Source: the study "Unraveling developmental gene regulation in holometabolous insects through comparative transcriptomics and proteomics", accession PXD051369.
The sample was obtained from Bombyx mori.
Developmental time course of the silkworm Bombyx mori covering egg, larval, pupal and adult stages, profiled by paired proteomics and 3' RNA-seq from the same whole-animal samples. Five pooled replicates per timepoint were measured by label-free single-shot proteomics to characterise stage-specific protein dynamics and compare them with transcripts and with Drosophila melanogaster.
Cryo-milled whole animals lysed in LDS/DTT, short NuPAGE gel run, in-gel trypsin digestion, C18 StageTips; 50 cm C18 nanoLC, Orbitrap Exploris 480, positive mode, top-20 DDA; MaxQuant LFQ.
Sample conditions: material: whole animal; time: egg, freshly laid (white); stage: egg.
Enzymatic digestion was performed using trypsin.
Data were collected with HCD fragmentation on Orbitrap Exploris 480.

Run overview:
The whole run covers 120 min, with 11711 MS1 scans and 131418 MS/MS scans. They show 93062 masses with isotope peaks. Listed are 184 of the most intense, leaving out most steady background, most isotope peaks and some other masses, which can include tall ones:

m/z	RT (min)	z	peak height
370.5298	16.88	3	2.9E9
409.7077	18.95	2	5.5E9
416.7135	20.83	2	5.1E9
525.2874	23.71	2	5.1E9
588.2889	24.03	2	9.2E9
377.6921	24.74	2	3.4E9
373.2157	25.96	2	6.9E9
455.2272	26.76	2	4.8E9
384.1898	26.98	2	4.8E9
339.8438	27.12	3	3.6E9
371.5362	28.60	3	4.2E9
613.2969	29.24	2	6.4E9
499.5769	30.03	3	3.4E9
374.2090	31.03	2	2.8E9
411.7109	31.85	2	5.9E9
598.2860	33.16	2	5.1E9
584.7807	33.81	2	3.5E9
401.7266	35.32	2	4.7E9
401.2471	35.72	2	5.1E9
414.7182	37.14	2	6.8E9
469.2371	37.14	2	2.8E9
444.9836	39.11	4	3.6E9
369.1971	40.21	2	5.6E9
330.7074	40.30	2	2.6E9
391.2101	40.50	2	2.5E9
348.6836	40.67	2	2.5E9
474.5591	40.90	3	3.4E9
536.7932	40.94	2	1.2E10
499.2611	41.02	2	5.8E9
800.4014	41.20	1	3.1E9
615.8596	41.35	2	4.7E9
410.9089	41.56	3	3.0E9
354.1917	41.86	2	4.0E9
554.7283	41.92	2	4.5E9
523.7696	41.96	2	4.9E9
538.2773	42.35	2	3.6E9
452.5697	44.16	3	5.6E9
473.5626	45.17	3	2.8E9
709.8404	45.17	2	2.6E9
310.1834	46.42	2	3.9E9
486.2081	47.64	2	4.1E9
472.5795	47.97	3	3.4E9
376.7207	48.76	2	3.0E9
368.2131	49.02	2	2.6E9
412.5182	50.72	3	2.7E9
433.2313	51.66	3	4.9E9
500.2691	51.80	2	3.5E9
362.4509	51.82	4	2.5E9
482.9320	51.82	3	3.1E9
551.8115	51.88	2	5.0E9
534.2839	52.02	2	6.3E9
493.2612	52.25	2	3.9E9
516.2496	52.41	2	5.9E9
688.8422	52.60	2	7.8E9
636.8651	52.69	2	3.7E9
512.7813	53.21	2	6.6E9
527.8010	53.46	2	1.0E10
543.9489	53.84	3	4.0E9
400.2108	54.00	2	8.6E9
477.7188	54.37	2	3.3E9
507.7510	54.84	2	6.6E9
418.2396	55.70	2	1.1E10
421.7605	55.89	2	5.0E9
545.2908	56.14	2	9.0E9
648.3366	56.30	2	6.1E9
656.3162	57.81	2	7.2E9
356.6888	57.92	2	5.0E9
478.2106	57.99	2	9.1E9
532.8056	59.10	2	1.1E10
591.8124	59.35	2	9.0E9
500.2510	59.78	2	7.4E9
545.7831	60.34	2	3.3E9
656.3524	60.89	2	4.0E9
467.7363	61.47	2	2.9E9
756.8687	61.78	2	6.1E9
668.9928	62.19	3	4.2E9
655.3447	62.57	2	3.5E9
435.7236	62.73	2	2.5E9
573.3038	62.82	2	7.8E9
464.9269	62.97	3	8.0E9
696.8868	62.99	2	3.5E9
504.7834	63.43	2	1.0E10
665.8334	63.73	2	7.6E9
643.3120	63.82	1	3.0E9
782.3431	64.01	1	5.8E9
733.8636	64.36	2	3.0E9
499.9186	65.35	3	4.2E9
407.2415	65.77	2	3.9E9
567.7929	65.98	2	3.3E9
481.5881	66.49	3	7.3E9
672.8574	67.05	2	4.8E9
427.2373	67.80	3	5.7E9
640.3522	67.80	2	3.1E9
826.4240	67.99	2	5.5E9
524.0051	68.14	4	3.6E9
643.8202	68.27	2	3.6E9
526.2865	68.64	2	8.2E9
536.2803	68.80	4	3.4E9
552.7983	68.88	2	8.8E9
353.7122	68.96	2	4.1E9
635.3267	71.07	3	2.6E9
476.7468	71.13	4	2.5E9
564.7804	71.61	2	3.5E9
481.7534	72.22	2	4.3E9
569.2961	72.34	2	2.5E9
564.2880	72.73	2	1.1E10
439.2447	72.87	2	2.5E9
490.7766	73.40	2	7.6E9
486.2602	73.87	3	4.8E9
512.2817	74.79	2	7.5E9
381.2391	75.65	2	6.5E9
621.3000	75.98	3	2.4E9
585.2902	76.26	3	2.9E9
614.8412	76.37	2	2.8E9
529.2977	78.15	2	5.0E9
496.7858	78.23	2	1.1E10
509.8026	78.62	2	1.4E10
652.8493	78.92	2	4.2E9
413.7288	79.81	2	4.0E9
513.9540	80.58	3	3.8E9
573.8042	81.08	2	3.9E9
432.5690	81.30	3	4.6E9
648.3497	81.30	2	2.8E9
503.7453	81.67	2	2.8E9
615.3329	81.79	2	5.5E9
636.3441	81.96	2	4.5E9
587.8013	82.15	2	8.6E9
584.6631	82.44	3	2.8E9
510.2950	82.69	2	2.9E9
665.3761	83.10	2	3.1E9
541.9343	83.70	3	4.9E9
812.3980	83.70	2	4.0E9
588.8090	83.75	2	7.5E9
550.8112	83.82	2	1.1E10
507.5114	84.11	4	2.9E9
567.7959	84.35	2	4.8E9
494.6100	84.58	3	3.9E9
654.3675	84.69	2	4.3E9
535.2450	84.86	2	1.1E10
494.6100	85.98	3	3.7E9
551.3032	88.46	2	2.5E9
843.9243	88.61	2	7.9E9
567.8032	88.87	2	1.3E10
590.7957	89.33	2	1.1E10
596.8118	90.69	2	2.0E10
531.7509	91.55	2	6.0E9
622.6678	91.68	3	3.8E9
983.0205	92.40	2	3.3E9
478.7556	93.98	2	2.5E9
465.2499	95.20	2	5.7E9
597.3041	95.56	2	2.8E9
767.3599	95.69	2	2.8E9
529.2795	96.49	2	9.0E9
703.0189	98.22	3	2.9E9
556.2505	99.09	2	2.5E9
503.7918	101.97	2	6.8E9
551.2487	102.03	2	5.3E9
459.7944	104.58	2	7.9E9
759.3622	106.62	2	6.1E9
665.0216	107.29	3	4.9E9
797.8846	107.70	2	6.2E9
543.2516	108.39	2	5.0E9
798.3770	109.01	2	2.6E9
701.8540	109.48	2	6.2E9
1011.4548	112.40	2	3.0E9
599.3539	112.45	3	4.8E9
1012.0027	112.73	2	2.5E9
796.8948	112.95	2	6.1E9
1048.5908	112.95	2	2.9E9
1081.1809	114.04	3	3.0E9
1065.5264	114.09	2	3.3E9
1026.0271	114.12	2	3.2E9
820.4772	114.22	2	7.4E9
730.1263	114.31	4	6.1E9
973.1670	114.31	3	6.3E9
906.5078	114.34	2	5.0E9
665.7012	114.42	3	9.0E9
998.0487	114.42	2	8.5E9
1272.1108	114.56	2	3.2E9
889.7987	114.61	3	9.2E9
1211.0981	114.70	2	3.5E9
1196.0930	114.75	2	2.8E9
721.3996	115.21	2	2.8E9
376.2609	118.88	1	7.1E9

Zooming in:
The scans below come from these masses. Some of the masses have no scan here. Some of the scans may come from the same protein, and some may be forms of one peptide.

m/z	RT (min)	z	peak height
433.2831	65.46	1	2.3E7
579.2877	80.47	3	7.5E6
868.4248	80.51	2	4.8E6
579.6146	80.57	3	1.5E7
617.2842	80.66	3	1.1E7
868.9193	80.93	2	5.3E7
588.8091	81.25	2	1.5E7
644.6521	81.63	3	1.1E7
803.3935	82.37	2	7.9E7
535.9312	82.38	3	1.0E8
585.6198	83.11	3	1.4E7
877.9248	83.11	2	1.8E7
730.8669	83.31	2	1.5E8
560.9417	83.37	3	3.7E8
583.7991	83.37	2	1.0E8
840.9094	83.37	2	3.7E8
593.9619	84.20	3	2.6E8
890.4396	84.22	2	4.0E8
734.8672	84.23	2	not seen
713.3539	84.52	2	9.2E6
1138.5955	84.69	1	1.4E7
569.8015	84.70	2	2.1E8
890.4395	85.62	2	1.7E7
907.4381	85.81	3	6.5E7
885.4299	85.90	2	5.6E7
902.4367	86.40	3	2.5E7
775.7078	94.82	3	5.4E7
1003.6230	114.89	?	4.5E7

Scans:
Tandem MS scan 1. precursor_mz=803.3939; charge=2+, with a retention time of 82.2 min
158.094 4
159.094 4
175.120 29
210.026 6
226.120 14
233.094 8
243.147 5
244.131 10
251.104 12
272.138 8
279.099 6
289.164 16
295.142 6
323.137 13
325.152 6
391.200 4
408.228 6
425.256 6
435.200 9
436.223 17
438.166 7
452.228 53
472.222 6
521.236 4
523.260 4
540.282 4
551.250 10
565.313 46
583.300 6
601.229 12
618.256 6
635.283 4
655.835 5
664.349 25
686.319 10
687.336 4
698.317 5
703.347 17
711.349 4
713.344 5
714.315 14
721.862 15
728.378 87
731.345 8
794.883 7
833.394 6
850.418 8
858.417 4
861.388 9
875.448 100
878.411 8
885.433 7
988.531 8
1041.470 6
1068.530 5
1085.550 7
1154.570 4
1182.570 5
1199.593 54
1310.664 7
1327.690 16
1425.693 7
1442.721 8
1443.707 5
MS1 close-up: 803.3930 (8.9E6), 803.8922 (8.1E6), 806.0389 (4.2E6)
Peak annotations:
175.120  y1
289.164  y2
452.228  y3
565.313  y4
728.378  y5
875.448  y6
988.531  y7
1199.593  y9
1327.690  y10
664.349  y10++
1442.721  y11
721.862  y11++
279.099  b2
618.256  b5
731.345  b6
878.411  b7
1041.470  b8
521.236  b8++
1154.570  b9
158.094  y1-NH3
272.138  y2-NH3
435.200  y3-NH3
711.349  y5-NH3
858.417  y6-NH3
1085.550  y8-NH3
1182.570  y9-NH3
1310.664  y10-NH3
655.835  y10-NH3++
1425.693  y11-NH3
713.344  y11-NH3++
601.229  b5-NH3
714.315  b6-NH3
861.388  b7-NH3
251.104  a2
703.347  a6
850.418  a7
794.883  precursor-NH3++
226.120  int(KD(-h2o))
244.131  int(DK)
325.152  int(D(-h2o)NL)
391.200  int(IYN)
472.222  int(D(-h2o)NLF)
Interpretation: YDKD(-h2o)NLFYIYNR
Chance of being right: 90%

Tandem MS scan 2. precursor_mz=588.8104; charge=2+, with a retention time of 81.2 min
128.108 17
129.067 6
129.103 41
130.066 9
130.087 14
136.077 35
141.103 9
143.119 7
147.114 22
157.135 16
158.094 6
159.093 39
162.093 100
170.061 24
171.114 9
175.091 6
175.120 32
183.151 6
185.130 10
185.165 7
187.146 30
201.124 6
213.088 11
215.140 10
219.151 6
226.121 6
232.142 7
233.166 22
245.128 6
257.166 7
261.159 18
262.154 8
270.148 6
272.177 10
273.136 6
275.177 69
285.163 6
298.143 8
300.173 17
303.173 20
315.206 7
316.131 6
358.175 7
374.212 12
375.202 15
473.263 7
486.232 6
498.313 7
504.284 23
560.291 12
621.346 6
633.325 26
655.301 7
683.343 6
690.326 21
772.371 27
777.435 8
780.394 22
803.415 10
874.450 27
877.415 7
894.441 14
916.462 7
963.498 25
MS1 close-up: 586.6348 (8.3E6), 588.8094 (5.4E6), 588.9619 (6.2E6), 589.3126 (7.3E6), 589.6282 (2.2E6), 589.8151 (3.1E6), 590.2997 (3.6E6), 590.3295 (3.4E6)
Peak annotations:
147.114  y1
261.159  y2
375.202  y3
690.326  y5
803.415  y6
874.450  y7
303.173  b2
374.212  b3
916.462  b7
129.103  y1-H2O
130.087  y1-NH3
358.175  y3-NH3
486.232  y4-H2O
285.163  b2-H2O
162.093  a1
275.177  a2
159.093  Imm-W
Interpretation: (ac)-FIALWENNK
Chance of being right: 80%

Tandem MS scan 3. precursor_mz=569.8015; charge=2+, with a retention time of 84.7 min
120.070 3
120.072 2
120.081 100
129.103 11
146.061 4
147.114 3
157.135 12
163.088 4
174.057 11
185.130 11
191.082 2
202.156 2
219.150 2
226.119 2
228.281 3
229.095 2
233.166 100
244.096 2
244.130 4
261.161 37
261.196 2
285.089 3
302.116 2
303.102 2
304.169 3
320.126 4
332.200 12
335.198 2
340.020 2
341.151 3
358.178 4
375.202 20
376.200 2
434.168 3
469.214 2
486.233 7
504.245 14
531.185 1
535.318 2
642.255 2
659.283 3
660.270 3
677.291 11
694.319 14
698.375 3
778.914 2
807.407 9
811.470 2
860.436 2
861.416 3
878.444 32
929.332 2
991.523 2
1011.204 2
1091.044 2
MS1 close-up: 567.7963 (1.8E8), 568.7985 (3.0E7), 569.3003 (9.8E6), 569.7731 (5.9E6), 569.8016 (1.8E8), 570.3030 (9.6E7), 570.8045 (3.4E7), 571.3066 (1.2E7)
Peak annotations:
147.114  y1
375.202  y3
504.245  y4
694.319  y5
807.407  y6
991.523  y8
261.161  b2
332.200  b3
878.444  b7
129.103  y1-H2O
244.130  y2-NH3
358.178  y3-NH3
486.233  y4-H2O
677.291  y5-NH3
860.436  b7-H2O
861.416  b7-NH3
233.166  a2
157.135  int(IA-CO)
185.130  int(IA)
229.095  int(NN)
244.096  int(EN)
302.116  int(W(kyn)E-H2O)
304.169  int(LW(kyn))
320.126  int(W(kyn)E)
434.168  int(W(kyn)EN)
120.081  Imm-F
Interpretation: FIALW(kyn)ENNK
Chance of being right: 90%

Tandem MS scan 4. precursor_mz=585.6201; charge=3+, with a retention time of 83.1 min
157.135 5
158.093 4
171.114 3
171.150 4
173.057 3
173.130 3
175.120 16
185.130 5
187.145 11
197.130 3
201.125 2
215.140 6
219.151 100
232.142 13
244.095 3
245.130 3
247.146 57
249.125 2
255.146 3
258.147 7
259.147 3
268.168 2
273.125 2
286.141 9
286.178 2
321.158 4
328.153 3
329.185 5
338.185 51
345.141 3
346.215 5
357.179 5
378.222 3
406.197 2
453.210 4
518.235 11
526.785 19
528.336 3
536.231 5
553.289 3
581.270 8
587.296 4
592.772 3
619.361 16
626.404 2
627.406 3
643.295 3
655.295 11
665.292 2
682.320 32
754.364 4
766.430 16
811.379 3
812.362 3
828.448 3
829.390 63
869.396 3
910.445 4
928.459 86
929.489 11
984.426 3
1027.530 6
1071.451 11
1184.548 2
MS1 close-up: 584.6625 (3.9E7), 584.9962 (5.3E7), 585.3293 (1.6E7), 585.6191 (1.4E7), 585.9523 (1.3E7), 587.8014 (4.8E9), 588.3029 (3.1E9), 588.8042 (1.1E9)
Peak annotations:
175.120  y1
232.142  y2
518.235  y5
655.295  y6
328.153  y6++
754.364  y7
869.396  y8
984.426  y9
1071.451  y10
536.231  y10++
1184.548  y11
592.772  y11++
643.295  y12++
173.057  b2
286.141  b3
357.179  b4
158.093  y1-NH3
258.147  a3
329.185  a4
Interpretation: DGLALTLSN(deam)DVHGNDGR
Chance of being right: 98%

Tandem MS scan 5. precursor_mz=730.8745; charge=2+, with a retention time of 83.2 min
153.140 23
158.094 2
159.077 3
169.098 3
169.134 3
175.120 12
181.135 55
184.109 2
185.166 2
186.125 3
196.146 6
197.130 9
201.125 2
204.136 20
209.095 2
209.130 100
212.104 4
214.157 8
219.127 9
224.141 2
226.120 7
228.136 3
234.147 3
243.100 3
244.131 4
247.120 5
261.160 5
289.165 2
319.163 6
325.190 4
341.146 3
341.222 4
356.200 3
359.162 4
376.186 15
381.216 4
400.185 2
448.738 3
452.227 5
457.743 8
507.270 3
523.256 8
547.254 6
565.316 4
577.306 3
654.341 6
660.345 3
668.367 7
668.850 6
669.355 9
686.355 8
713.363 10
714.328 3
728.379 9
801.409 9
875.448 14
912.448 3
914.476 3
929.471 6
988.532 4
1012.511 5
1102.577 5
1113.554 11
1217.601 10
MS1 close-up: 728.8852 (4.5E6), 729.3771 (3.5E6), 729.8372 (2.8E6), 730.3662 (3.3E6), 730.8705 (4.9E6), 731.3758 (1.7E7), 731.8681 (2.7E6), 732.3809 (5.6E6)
Compared with scan 1, the neutral mass is about 145.04 Da lighter. The peaks in common include scan 1's y1, y2, y3, y4, y5, y6 and y7.
Peak annotations:
175.120  y1
289.165  y2
452.227  y3
565.316  y4
728.379  y5
875.448  y6
988.532  y7
1102.577  y8
1217.601  y9
244.131  b2
359.162  b3
158.094  y1-NH3
226.120  b2-H2O
341.146  b3-H2O
Interpretation: DKDNLFYIYNR
Chance of being right: 90%

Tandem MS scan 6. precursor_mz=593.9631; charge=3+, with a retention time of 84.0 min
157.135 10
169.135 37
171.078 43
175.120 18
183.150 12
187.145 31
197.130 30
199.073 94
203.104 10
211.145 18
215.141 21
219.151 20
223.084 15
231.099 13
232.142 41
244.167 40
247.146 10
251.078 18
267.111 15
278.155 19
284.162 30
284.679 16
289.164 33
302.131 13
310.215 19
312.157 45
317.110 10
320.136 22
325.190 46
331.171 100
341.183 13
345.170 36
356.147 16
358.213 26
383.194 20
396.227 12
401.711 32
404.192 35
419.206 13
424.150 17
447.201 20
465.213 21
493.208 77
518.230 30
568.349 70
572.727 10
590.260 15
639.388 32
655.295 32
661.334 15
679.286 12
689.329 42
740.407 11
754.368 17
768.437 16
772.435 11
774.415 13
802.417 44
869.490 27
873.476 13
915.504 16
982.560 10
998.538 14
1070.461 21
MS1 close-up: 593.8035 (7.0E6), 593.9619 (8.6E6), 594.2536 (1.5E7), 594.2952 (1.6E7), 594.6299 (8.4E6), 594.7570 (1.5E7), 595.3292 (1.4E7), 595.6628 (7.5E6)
Relative to scan 4, the neutral mass is about 25.03 Da heavier. The peaks in common include scan 4's y1, y2, y5, y6 and y7.
Peak annotations:
175.120  y1
232.142  y2
518.230  y5
655.295  y6
754.368  y7
1070.461  y10
199.073  b2
312.157  b3
383.194  b4
171.078  a2
284.162  a3
317.110  int(SND)
Interpretation: (+26)-DGLALTLSNDVHGNDGR
Chance of being right: 85%

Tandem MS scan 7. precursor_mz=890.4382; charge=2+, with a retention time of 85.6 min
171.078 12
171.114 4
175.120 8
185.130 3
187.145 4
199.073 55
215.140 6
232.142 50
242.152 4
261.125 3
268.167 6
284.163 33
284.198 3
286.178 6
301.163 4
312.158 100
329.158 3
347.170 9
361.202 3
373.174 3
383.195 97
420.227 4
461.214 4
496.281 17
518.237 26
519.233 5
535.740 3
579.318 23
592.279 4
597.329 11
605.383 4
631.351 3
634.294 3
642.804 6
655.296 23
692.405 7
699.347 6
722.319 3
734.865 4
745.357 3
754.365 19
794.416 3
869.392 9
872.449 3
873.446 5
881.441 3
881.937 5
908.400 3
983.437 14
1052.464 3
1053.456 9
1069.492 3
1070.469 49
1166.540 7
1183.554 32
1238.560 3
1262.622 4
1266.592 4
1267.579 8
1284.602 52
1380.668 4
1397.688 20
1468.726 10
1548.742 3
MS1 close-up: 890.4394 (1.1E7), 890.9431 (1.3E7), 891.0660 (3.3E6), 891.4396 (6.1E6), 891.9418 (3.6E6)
The same neutral mass as scan 6, at another charge, but 2 min later. Recurring here: that scan's b3, b4, y1, y2, y5, y6, y7 and y10.
Peak annotations:
175.120  y1
232.142  y2
347.170  y3
461.214  y4
518.237  y5
655.296  y6
754.365  y7
869.392  y8
983.437  y9
1070.469  y10
535.740  y10++
1183.554  y11
592.279  y11++
1284.602  y12
642.804  y12++
1397.688  y13
699.347  y13++
1468.726  y14
734.865  y14++
199.073  b2
312.158  b3
383.195  b4
496.281  b5
597.329  b6
1548.742  b15
329.158  y3-H2O
1052.464  y10-H2O
1266.592  y12-H2O
1267.579  y12-NH3
634.294  y12-NH3++
1380.668  y13-NH3
579.318  b6-H2O
692.405  b7-H2O
171.078  a2
284.163  a3
881.441  precursor-H2O++
171.114  int(GL)
185.130  int(LA)
187.145  int(LT-CO)
215.140  int(LT)
242.152  int(GLA)
268.167  int(ALT-H2O)
286.178  int(ALT)
881.937  precursor-H2O++ M+1
Interpretation: (+26)-DGLALTLSNDVHGNDGR
Chance of being right: 90%

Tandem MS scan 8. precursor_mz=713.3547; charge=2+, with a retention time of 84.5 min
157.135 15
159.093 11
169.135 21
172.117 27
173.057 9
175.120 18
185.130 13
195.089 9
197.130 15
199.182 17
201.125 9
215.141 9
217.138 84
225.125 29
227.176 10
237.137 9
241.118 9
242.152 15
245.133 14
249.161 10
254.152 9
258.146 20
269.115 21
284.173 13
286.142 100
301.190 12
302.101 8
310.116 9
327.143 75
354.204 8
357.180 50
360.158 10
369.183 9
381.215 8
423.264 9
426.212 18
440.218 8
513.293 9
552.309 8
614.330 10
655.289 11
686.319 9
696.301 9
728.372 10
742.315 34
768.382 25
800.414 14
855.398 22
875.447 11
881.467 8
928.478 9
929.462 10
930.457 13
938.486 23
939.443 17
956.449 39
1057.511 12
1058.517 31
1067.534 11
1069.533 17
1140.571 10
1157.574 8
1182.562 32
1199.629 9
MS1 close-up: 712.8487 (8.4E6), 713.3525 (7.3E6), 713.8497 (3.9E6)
Against scan 4, this peptide measures about 329.14 Da lighter. The peaks in common include scan 4's b2, b3 and b4. Shifted by that mass: scan 4's y9 to 655.289 (y6 here), y10 to 742.315 (y7 here), y11 to 855.398 (y8 here).
Peak annotations:
327.143  y3
426.212  y4
655.289  y6
742.315  y7
855.398  y8
956.449  y9
1069.533  y10
1140.571  y11
173.057  b2
286.142  b3
357.180  b4
310.116  y3-NH3
258.146  a3
242.152  int(GLA)
Interpretation: DGLALTLSNDVHGN
Chance of being right: 99%

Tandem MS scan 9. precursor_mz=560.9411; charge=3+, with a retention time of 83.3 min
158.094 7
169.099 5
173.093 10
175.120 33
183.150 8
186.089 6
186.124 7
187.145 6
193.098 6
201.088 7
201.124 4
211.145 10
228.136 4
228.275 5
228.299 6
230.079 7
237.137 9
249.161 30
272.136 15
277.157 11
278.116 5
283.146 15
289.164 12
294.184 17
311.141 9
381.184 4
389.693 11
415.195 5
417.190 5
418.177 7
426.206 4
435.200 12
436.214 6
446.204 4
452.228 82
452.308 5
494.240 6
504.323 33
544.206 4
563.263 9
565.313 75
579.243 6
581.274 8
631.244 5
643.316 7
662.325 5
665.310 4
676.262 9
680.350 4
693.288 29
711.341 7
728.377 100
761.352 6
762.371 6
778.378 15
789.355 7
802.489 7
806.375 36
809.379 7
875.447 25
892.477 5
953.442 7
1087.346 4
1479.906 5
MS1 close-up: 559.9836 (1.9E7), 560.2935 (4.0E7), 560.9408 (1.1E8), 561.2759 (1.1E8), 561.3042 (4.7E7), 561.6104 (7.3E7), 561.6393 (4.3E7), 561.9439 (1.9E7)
Peak annotations:
175.120  y1
289.164  y2
452.228  y3
565.313  y4
728.377  y5
875.447  y6
579.243  b4
693.288  b5
806.375  b6
953.442  b7
158.094  y1-NH3
272.136  y2-NH3
435.200  y3-NH3
446.204  b3-H2O
676.262  b5-NH3
778.378  a6
228.136  int(NL)
230.079  int(DN)
249.161  int(YI-CO)
277.157  int(YI)
278.116  int(YN)
283.146  int(FY-CO)
311.141  int(FY)
415.195  int(K(cam)DN)
Interpretation: YDK(cam)DNLFYIYNR
Chance of being right: 40%
Competing matches: (cam)-YDKDNLFYIYNR (prob. 20%); YD(cam)KDNLFYIYNR (prob. 5%)
Positional isomers that this scan does not fully resolve.

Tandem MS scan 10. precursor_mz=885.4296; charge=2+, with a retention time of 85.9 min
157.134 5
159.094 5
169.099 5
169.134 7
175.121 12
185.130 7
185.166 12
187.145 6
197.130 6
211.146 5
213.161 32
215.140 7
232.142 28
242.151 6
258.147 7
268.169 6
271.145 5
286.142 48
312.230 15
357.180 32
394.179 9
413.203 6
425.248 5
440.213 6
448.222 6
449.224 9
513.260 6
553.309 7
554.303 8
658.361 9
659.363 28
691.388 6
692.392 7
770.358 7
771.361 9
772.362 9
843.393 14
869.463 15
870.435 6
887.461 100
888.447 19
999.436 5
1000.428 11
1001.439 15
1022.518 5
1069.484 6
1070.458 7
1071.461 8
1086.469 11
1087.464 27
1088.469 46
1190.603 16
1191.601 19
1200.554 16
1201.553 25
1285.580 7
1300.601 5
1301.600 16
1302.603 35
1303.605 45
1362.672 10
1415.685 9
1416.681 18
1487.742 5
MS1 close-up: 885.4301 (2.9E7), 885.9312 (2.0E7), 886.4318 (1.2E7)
Against scan 4, the neutral mass is about 15.01 Da heavier. Shared peaks include scan 4's b3, b4, y1 and y2. Moved by the same mass: scan 4's y9 to 999.436, y10 to 1086.469.
Peak annotations:
175.121  y1
232.142  y2
770.358  y7
999.436  y9
1086.469  y10
1300.601  y12
286.142  b3
357.180  b4
258.147  a3
Interpretation: DGLALTLSNDVH(ox)GNDGR
Chance of being right: 70%

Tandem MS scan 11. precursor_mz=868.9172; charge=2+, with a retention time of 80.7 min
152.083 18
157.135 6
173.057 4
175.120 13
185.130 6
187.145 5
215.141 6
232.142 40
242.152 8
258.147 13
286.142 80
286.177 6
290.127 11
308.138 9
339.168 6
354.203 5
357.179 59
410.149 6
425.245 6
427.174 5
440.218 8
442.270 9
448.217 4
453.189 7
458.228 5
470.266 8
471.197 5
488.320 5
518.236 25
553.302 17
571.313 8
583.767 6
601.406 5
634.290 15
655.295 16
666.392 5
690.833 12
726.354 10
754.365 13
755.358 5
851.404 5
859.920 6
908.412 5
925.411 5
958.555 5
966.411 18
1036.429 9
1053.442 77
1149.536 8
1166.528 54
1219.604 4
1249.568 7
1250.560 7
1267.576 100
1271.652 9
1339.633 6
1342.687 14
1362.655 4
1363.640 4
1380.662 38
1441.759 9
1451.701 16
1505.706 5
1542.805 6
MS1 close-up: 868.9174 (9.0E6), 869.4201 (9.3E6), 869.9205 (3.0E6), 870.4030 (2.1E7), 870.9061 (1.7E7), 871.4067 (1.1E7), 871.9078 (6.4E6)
Relative to scan 4, this peptide measures about 18.02 Da lighter. The peaks in common include that scan's b2, b3, b4, y1, y2, y5, y6 and y7. Moved by the same mass, divided by the ion's charge: scan 4's y9 to 966.411, y10 to 1053.442, y11 to 1166.528, y11++ to 583.767, y12++ to 634.290.
Peak annotations:
175.120  y1
232.142  y2
518.236  y5
655.295  y6
754.365  y7
966.411  y9
1053.442  y10
1166.528  y11
583.767  y11++
1267.576  y12
634.290  y12++
1380.662  y13
690.833  y13++
1451.701  y14
726.354  y14++
173.057  b2
286.142  b3
357.179  b4
470.266  b5
571.313  b6
1219.604  b12
1505.706  b15
1249.568  y12-H2O
1250.560  y12-NH3
1362.655  y13-H2O
1363.640  y13-NH3
339.168  b4-H2O
553.302  b6-H2O
666.392  b7-H2O
258.147  a3
442.270  a5
859.920  precursor-H2O++
157.135  int(LA-CO)
185.130  int(LA)
187.145  int(LT-CO)
215.141  int(LT)
242.152  int(GLA)
286.177  int(ALT)
Interpretation: DGLALTLSN(-nh3)DVHGNDGR
Chance of being right: 75%

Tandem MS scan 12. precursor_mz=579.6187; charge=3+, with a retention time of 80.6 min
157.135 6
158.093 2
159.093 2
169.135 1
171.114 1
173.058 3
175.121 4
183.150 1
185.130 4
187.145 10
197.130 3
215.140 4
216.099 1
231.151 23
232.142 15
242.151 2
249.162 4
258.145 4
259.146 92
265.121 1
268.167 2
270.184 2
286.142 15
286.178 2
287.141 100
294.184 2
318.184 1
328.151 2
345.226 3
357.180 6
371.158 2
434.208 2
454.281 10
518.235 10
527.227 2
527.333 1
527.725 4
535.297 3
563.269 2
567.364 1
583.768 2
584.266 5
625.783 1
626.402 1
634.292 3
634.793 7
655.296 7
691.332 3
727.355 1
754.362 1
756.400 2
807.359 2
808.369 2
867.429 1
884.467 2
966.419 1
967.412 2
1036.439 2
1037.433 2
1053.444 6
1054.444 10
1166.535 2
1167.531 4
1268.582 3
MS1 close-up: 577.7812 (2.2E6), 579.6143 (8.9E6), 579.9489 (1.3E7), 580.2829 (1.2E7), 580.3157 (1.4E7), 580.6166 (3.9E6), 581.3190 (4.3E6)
Peak annotations:
175.121  y1
232.142  y2
518.235  y5
655.296  y6
328.151  y6++
754.362  y7
966.419  y9
1053.444  y10
527.227  y10++
1166.535  y11
583.768  y11++
634.292  y12++
173.058  b2
286.142  b3
357.180  b4
158.093  y1-NH3
625.783  y12-NH3++
258.145  a3
Interpretation: DGLALTLSN(-nh3)DVHGNDGR
Chance of being right: 40%

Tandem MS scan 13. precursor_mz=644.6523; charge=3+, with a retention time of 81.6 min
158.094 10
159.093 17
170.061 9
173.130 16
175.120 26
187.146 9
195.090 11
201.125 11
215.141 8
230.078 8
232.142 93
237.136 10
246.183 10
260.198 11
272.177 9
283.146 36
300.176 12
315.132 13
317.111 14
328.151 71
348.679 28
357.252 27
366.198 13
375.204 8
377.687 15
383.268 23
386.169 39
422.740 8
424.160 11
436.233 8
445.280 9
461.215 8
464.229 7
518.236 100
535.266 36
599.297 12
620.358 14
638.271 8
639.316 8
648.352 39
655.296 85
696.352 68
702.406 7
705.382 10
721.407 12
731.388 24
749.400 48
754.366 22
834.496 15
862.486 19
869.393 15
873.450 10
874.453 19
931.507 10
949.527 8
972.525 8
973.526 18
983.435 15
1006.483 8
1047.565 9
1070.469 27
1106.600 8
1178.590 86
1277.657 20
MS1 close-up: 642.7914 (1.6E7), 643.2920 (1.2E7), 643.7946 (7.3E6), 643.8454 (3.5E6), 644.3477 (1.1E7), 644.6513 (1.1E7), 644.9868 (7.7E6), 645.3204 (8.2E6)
Relative to scan 6, the neutral mass is about 152.07 Da heavier. Recurring here: that scan's y1, y2, y5, y6, y7 and y10. Shifted by that mass: that scan's b3 to 464.229 (b4 here), b4 to 535.266 (b5 here).
Peak annotations:
175.120  y1
232.142  y2
461.215  y4
518.236  y5
655.296  y6
328.151  y6++
754.366  y7
377.687  y7++
869.393  y8
983.435  y9
1070.469  y10
464.229  b4
535.266  b5
648.352  b6
749.400  b7
375.204  b7++
862.486  b8
949.527  b9
1178.590  b11
1277.657  b12
158.094  y1-NH3
638.271  y6-NH3
731.388  b7-H2O
366.198  b7-H2O++
422.740  b8-H2O++
931.507  b9-H2O
436.233  a4
620.358  a6
721.407  a7
173.130  int(LS-CO)
187.146  int(LT-CO)
195.090  int(HG)
201.125  int(LS)
215.141  int(LT)
230.078  int(ND)
237.136  int(VH)
317.111  int(SND)
424.160  int(HGND)
Interpretation: RDGLALTLSNDVHGNDGR with a sodium ion in place of a proton (+21.982 Da); the site is not settled
Chance of being right: 90%

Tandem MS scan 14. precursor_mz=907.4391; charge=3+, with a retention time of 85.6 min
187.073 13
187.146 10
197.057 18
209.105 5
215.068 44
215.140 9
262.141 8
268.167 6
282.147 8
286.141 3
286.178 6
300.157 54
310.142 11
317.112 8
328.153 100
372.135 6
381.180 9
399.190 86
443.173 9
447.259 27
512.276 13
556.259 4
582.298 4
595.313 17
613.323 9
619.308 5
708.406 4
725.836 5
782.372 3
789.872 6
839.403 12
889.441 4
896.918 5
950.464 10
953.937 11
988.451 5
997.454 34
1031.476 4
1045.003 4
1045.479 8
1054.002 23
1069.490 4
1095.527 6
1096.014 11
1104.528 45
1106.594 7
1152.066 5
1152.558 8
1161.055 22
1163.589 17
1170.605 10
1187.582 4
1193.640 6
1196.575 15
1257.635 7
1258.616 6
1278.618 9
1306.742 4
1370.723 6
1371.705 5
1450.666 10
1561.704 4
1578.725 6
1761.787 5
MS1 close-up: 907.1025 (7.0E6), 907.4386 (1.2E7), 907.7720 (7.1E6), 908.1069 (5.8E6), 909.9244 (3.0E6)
Peak annotations:
262.141  y2
447.259  y4
619.308  y6
782.372  y7
950.464  y9
1163.589  y11
582.298  y11++
1278.618  y12
1450.666  y14
725.836  y14++
1578.725  y15
789.872  y15++
839.403  y16++
896.918  y17++
953.937  y18++
997.454  y19++
1054.002  y20++
1104.528  y21++
1561.704  y15-NH3
988.451  y19-H2O++
1045.479  y20-NH3++
1096.014  y21-NH3++
317.112  int(SND)
Interpretation: D(cam)GLAVTLSNDVQGDDGRPAYGDGKDK
Chance of being right: 20%
Competing matches: (cam)-DGLAVTLSNDVQGDDGRPAYGDGKDK (prob. 5%)
Positional isomers that this scan does not fully resolve.

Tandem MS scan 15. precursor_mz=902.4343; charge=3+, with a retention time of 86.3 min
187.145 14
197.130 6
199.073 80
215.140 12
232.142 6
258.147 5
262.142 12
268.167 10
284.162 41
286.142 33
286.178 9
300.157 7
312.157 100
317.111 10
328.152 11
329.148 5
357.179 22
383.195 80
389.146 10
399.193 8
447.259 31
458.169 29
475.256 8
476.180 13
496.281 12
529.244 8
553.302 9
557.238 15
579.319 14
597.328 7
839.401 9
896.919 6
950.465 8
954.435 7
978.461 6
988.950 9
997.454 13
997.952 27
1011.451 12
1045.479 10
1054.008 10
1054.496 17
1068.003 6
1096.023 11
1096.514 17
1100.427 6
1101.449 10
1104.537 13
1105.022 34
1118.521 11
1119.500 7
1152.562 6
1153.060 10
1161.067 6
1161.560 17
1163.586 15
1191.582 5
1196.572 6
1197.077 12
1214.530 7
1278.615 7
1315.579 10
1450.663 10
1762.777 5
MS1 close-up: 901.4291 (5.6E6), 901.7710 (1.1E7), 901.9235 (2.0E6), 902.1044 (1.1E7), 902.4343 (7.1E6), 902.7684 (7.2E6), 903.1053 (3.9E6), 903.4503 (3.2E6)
Peak annotations: none made
Interpretation: none found

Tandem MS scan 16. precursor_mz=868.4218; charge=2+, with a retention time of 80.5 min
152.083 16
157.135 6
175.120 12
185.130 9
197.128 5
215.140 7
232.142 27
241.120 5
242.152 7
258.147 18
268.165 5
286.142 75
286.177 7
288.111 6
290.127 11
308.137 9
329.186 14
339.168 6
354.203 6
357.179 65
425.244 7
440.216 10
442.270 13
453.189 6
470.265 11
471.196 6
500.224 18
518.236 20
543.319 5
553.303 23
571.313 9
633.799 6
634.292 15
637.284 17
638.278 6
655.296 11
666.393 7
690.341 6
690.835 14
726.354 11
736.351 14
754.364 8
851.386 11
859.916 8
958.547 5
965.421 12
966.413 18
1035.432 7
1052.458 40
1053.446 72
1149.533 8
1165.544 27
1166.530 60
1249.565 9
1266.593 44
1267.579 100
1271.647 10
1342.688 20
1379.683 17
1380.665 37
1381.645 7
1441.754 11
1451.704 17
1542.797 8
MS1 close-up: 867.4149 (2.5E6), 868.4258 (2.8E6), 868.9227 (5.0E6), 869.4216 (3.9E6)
Relative to scan 4, this peptide measures about 19.01 Da lighter. Shared peaks include scan 4's b3, b4, y1, y2, y5, y6 and y7. Shifted by that mass, divided by the ion's charge: scan 4's y9 to 965.421, y10 to 1052.458, y11 to 1165.544, y12++ to 633.799.
Peak annotations:
175.120  y1
232.142  y2
518.236  y5
655.296  y6
754.364  y7
851.386  y8
965.421  y9
1052.458  y10
1165.544  y11
1266.593  y12
633.799  y12++
1379.683  y13
690.341  y13++
286.142  b3
357.179  b4
470.265  b5
571.313  b6
500.224  y5-H2O
637.284  y6-H2O
736.351  y7-H2O
1035.432  y10-NH3
1249.565  y12-NH3
339.168  b4-H2O
553.303  b6-H2O
666.393  b7-H2O
258.147  a3
329.186  a4
442.270  a5
543.319  a6
859.916  precursor-NH3++
157.135  int(LA-CO)
185.130  int(LA)
197.128  int(LT-H2O)
215.140  int(LT)
242.152  int(GLA)
268.165  int(ALT-H2O)
286.177  int(ALT)
Interpretation: DGLALTLSND(-h2o)VHGNDGR
Chance of being right: 55%
Competing matches: DGLALTLSNDVHGND(-h2o)GR (prob. 30%)
Positional isomers that this scan does not fully resolve.

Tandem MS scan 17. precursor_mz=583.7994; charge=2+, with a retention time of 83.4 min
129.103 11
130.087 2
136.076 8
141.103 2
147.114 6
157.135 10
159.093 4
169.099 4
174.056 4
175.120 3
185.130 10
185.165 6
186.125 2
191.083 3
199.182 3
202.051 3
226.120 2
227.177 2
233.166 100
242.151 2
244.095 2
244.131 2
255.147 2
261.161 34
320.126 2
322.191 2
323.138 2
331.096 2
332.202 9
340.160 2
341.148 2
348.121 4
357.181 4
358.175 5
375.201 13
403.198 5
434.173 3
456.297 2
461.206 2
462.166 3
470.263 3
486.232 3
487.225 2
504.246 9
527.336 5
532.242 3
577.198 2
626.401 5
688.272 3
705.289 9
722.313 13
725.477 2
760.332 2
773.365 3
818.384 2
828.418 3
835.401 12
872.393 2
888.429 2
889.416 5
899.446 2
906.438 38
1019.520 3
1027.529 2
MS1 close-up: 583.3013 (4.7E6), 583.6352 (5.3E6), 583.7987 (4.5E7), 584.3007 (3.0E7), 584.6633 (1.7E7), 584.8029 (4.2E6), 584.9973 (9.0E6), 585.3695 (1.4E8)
Against scan 3, the neutral mass is about 28.00 Da heavier. The peaks in common include that scan's b2, b3, y1, y3 and y4. Moved by the same mass: that scan's b7 to 906.438, y5 to 722.313, y6 to 835.401, y8 to 1019.520.
Peak annotations:
147.114  y1
375.201  y3
504.246  y4
722.313  y5
835.401  y6
1019.520  y8
261.161  b2
332.202  b3
906.438  b7
129.103  y1-H2O
130.087  y1-NH3
244.131  y2-NH3
358.175  y3-NH3
486.232  y4-H2O
487.225  y4-NH3
705.289  y5-NH3
818.384  y6-NH3
888.429  b7-H2O
889.416  b7-NH3
233.166  a2
157.135  int(IA-CO)
185.130  int(IA)
244.095  int(EN)
320.126  int(W(diox)E-CO)
348.121  int(W(diox)E)
403.198  int(ALW(diox))
461.206  int(LW(diox)E)
462.166  int(W(diox)EN)
532.242  int(ALW(diox)E)
159.093  Imm-W
Interpretation: FIALW(diox)ENNK
Chance of being right: 90%

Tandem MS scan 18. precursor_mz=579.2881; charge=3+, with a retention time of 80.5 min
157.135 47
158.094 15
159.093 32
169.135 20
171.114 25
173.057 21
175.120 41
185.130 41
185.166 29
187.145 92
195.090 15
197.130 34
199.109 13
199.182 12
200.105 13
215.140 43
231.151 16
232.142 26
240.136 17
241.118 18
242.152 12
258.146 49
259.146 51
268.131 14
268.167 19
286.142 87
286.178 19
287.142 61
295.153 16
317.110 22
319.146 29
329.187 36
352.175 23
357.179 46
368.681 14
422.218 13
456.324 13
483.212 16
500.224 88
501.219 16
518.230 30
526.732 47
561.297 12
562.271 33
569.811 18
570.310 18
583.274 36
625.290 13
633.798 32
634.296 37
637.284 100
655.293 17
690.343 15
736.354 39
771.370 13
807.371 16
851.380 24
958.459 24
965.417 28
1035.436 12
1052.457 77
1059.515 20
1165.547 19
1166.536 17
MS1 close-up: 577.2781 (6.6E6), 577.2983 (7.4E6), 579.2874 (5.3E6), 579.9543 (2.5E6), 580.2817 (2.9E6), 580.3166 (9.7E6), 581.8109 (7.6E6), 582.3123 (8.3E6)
Peak annotations: none made
Interpretation: not identified

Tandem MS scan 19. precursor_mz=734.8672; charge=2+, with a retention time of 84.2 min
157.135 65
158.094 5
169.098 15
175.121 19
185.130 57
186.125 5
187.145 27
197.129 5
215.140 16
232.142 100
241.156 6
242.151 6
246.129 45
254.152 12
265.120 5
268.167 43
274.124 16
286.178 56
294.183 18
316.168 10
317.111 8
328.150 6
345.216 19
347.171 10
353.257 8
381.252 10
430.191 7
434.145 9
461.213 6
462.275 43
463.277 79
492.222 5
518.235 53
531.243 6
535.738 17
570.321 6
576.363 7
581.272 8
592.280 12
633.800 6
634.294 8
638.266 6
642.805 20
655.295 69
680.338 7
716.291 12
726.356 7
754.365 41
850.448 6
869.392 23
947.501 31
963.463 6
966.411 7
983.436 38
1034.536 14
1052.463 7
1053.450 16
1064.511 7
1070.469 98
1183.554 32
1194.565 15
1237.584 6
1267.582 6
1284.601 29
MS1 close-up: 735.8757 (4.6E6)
Relative to scan 4, this peptide measures about 286.12 Da lighter. The peaks in common include that scan's y1, y2, y5, y6, y7 and y8.
Peak annotations:
175.121  y1
232.142  y2
347.171  y3
461.213  y4
518.235  y5
655.295  y6
754.365  y7
869.392  y8
983.436  y9
492.222  y9++
1070.469  y10
535.738  y10++
1183.554  y11
592.280  y11++
1284.601  y12
642.805  y12++
185.130  b2
286.178  b3
1237.584  b12
158.094  y1-NH3
638.266  y6-NH3
966.411  y9-NH3
1052.463  y10-H2O
1053.450  y10-NH3
1267.582  y12-NH3
633.800  y12-H2O++
634.294  y12-NH3++
268.167  b3-H2O
381.252  b4-H2O
157.135  a2
726.356  precursor-NH3++
187.145  int(LT-CO)
197.129  int(LT-H2O)
215.140  int(LT)
317.111  int(SND)
Interpretation: ALTLSNDVHGNDGR
Chance of being right: 99%

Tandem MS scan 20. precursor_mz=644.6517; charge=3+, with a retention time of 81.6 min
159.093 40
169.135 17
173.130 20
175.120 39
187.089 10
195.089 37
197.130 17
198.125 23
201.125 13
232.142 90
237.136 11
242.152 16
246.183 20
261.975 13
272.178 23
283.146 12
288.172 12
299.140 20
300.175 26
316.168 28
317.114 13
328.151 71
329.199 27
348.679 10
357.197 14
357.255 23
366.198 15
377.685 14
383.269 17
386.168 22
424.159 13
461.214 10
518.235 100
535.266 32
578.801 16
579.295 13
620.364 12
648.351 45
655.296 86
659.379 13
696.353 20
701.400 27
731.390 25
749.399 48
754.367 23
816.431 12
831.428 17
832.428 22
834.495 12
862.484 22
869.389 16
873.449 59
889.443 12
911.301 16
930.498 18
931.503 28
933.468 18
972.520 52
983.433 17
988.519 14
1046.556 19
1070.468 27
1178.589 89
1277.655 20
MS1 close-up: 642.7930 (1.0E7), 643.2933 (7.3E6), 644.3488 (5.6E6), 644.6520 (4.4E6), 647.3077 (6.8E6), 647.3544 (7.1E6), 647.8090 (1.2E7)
The same precursor as scan 13 and at about the same time. The peaks in common include that scan's y5, y6, y6++, y7, y7++, y8, y9 and y10.
Peak annotations:
175.120  y1
232.142  y2
461.214  y4
518.235  y5
655.296  y6
328.151  y6++
754.367  y7
377.685  y7++
869.389  y8
983.433  y9
1070.468  y10
535.266  b5
648.351  b6
749.399  b7
862.484  b8
1178.589  b11
1277.655  b12
316.168  b6-NH3++
731.390  b7-H2O
366.198  b7-H2O++
931.503  b9-H2O
173.130  int(LS-CO)
195.089  int(HG)
201.125  int(LS)
237.136  int(VH)
242.152  int(GLA)
317.114  int(SND)
424.159  int(HGND)
Interpretation: RDGLALTLSNDVHGNDGR and a sodium ion in place of a proton (+21.982 Da), position not fixed by the fragments
Chance of being right: 90%

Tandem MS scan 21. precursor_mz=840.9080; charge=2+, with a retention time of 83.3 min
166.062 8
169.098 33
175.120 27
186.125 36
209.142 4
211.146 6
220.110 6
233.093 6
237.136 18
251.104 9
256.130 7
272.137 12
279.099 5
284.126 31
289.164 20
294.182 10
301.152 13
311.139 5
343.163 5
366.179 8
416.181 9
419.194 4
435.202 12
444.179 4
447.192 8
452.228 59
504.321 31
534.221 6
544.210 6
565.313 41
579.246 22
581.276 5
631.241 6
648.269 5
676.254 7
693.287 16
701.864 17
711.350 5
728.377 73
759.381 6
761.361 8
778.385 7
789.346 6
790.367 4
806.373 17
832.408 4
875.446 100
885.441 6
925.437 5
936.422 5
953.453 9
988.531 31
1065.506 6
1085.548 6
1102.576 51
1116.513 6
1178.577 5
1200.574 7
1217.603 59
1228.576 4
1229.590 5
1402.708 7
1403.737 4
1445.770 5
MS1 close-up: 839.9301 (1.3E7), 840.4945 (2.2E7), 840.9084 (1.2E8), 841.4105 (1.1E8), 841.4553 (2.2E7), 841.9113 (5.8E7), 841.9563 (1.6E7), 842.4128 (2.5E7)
Relative to scan 1, this peptide measures about 75.03 Da heavier. The peaks in common include scan 1's b2, y1, y2, y3, y4, y5, y6 and y7. Shifted by that mass: that scan's b5 to 693.287, b6 to 806.373, b8 to 1116.513, b9 to 1229.590, y10 to 1402.708.
Peak annotations:
175.120  y1
289.164  y2
452.228  y3
565.313  y4
728.377  y5
875.446  y6
988.531  y7
1102.576  y8
1217.603  y9
1402.708  y10
701.864  y10++
759.381  y11++
279.099  b2
579.246  b4
693.287  b5
806.373  b6
1116.513  b8
1229.590  b9
272.137  y2-NH3
435.202  y3-NH3
711.350  y5-NH3
1085.548  y8-NH3
1200.574  y9-NH3
447.192  b3-NH3
789.346  b6-NH3
936.422  b7-NH3
251.104  a2
301.152  int(DK(cam))
311.139  int(FY)
343.163  int(DNL)
416.181  int(DK(cam)D)
Interpretation: YDK(cam)DNLFYIYNR
Chance of being right: 90%

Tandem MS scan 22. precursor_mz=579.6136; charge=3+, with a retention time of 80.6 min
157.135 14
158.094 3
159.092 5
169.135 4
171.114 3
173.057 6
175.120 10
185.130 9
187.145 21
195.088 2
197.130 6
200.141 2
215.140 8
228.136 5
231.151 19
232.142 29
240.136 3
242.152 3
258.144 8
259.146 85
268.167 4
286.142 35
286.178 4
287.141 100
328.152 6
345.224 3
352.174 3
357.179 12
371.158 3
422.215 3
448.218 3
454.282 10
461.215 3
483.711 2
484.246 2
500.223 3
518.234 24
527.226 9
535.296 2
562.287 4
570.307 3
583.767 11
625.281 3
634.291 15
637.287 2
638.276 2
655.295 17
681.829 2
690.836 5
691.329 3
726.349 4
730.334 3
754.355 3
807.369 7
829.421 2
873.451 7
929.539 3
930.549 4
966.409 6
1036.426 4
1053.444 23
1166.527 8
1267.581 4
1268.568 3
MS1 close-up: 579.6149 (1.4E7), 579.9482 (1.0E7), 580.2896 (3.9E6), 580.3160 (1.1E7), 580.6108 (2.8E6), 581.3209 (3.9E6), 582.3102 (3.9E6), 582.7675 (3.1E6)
Against scan 4, the neutral mass is about 18.02 Da lighter. Shared peaks include that scan's b2, b3, b4, y1, y2, y5, y6 and y6++. Shifted by that mass, divided by the ion's charge: scan 4's y9 to 966.409, y10 to 1053.444, y10++ to 527.226, y11 to 1166.527, y11++ to 583.767.
Peak annotations:
175.120  y1
232.142  y2
461.215  y4
518.234  y5
655.295  y6
328.152  y6++
966.409  y9
483.711  y9++
1053.444  y10
527.226  y10++
1166.527  y11
583.767  y11++
1267.581  y12
634.291  y12++
690.836  y13++
726.349  y14++
173.057  b2
286.142  b3
357.179  b4
158.094  y1-NH3
500.223  y5-H2O
637.287  y6-H2O
625.281  y12-H2O++
681.829  y13-H2O++
258.144  a3
157.135  int(LA-CO)
171.114  int(GL)
185.130  int(LA)
187.145  int(LT-CO)
195.088  int(HG)
197.130  int(LT-H2O)
215.140  int(LT)
242.152  int(GLA)
268.167  int(ALT-H2O)
286.178  int(ALT)
Interpretation: DGLALTLSN(-nh3)DVHGNDGR
Chance of being right: 75%

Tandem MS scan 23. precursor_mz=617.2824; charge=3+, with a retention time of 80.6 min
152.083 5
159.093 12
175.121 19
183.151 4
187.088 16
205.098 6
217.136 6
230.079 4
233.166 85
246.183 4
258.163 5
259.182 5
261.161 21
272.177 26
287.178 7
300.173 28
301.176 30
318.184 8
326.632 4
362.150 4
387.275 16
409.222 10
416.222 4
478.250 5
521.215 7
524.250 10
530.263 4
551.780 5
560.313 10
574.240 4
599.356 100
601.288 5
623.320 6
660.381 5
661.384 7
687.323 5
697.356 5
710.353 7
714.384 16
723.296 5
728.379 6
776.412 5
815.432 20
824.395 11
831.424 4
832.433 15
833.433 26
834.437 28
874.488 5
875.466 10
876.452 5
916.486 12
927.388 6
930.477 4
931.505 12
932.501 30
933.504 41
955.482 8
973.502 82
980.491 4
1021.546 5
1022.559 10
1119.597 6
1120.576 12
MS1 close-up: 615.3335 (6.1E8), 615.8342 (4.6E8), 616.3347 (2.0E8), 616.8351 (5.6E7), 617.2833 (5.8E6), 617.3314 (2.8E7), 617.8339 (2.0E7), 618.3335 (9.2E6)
Peak annotations:
175.121  y1
409.222  y3
524.250  y4
623.320  y5
710.353  y6
824.395  y7
980.491  y9
521.215  b5
326.632  b6++
723.296  b7
362.150  b7++
927.388  b9
Interpretation: PNGDHMAFGVNSVDSFR
Chance of being right: 90%

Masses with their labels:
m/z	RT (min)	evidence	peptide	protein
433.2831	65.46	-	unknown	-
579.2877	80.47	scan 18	unknown	-
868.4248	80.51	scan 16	DGLALTLSND(-h2o)VHGNDGR (site uncertain)	a variant or close relative of LP3
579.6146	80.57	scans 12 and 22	DGLALTLSN(-nh3)DVHGNDGR (uncertain)	a variant or close relative of LP3, if the peptide is right
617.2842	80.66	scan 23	PNGDHMAFGVNSVDSFR	a variant or close relative of LP3
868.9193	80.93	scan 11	DGLALTLSN(-nh3)DVHGNDGR (uncertain)	a variant or close relative of LP3, if the peptide is right
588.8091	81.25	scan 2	(ac)-FIALWENNK (uncertain)	a variant or close relative of LP3, if the peptide is right
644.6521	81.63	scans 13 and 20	RDGLALTLSNDVHGNDGR and a sodium ion in place of a proton (+21.982 Da), position not fixed by the fragments	a variant or close relative of LP3
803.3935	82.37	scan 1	YDKD(-h2o)NLFYIYNR	a variant or close relative of LP3
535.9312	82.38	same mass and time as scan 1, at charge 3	YDKD(-h2o)NLFYIYNR	a variant or close relative of LP3
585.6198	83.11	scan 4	DGLALTLSN(deam)DVHGNDGR	a variant or close relative of LP3
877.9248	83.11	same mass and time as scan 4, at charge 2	DGLALTLSN(deam)DVHGNDGR	a variant or close relative of LP3
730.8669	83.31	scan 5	DKDNLFYIYNR	a variant or close relative of LP3
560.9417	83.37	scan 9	YDK(cam)DNLFYIYNR (only a guess)	a variant or close relative of LP3, if the peptide is right
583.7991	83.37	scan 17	FIALW(diox)ENNK	a variant or close relative of LP3
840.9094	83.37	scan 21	YDK(cam)DNLFYIYNR	a variant or close relative of LP3
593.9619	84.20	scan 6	(+26)-DGLALTLSNDVHGNDGR	a variant or close relative of LP3
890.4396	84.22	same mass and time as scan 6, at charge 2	(+26)-DGLALTLSNDVHGNDGR	a variant or close relative of LP3
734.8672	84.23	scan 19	ALTLSNDVHGNDGR	a variant or close relative of LP3
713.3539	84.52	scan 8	DGLALTLSNDVHGN	a variant or close relative of LP3
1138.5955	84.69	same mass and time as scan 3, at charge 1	FIALW(kyn)ENNK	a variant or close relative of LP3
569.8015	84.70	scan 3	FIALW(kyn)ENNK	a variant or close relative of LP3
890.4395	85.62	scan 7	(+26)-DGLALTLSNDVHGNDGR	a variant or close relative of LP3
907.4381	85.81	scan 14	D(cam)GLAVTLSNDVQGDDGRPAYGDGKDK (only a guess)	a variant or close relative of LP3, if the peptide is right
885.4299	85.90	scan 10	DGLALTLSNDVH(ox)GNDGR (uncertain)	a variant or close relative of LP3, if the peptide is right
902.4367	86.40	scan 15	unknown	-
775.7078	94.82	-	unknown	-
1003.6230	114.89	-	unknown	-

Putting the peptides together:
- Scans 1, 3, 4, 5, 6, 7, 8, 13, 16, 17, 19, 20, 21 and 23: 8 peptides of Low molecular mass lipoprotein 3 (LP3, Q00802) or of its close relatives. Scans 2, 9, 10, 11, 12, 14 and 22 may belong here too.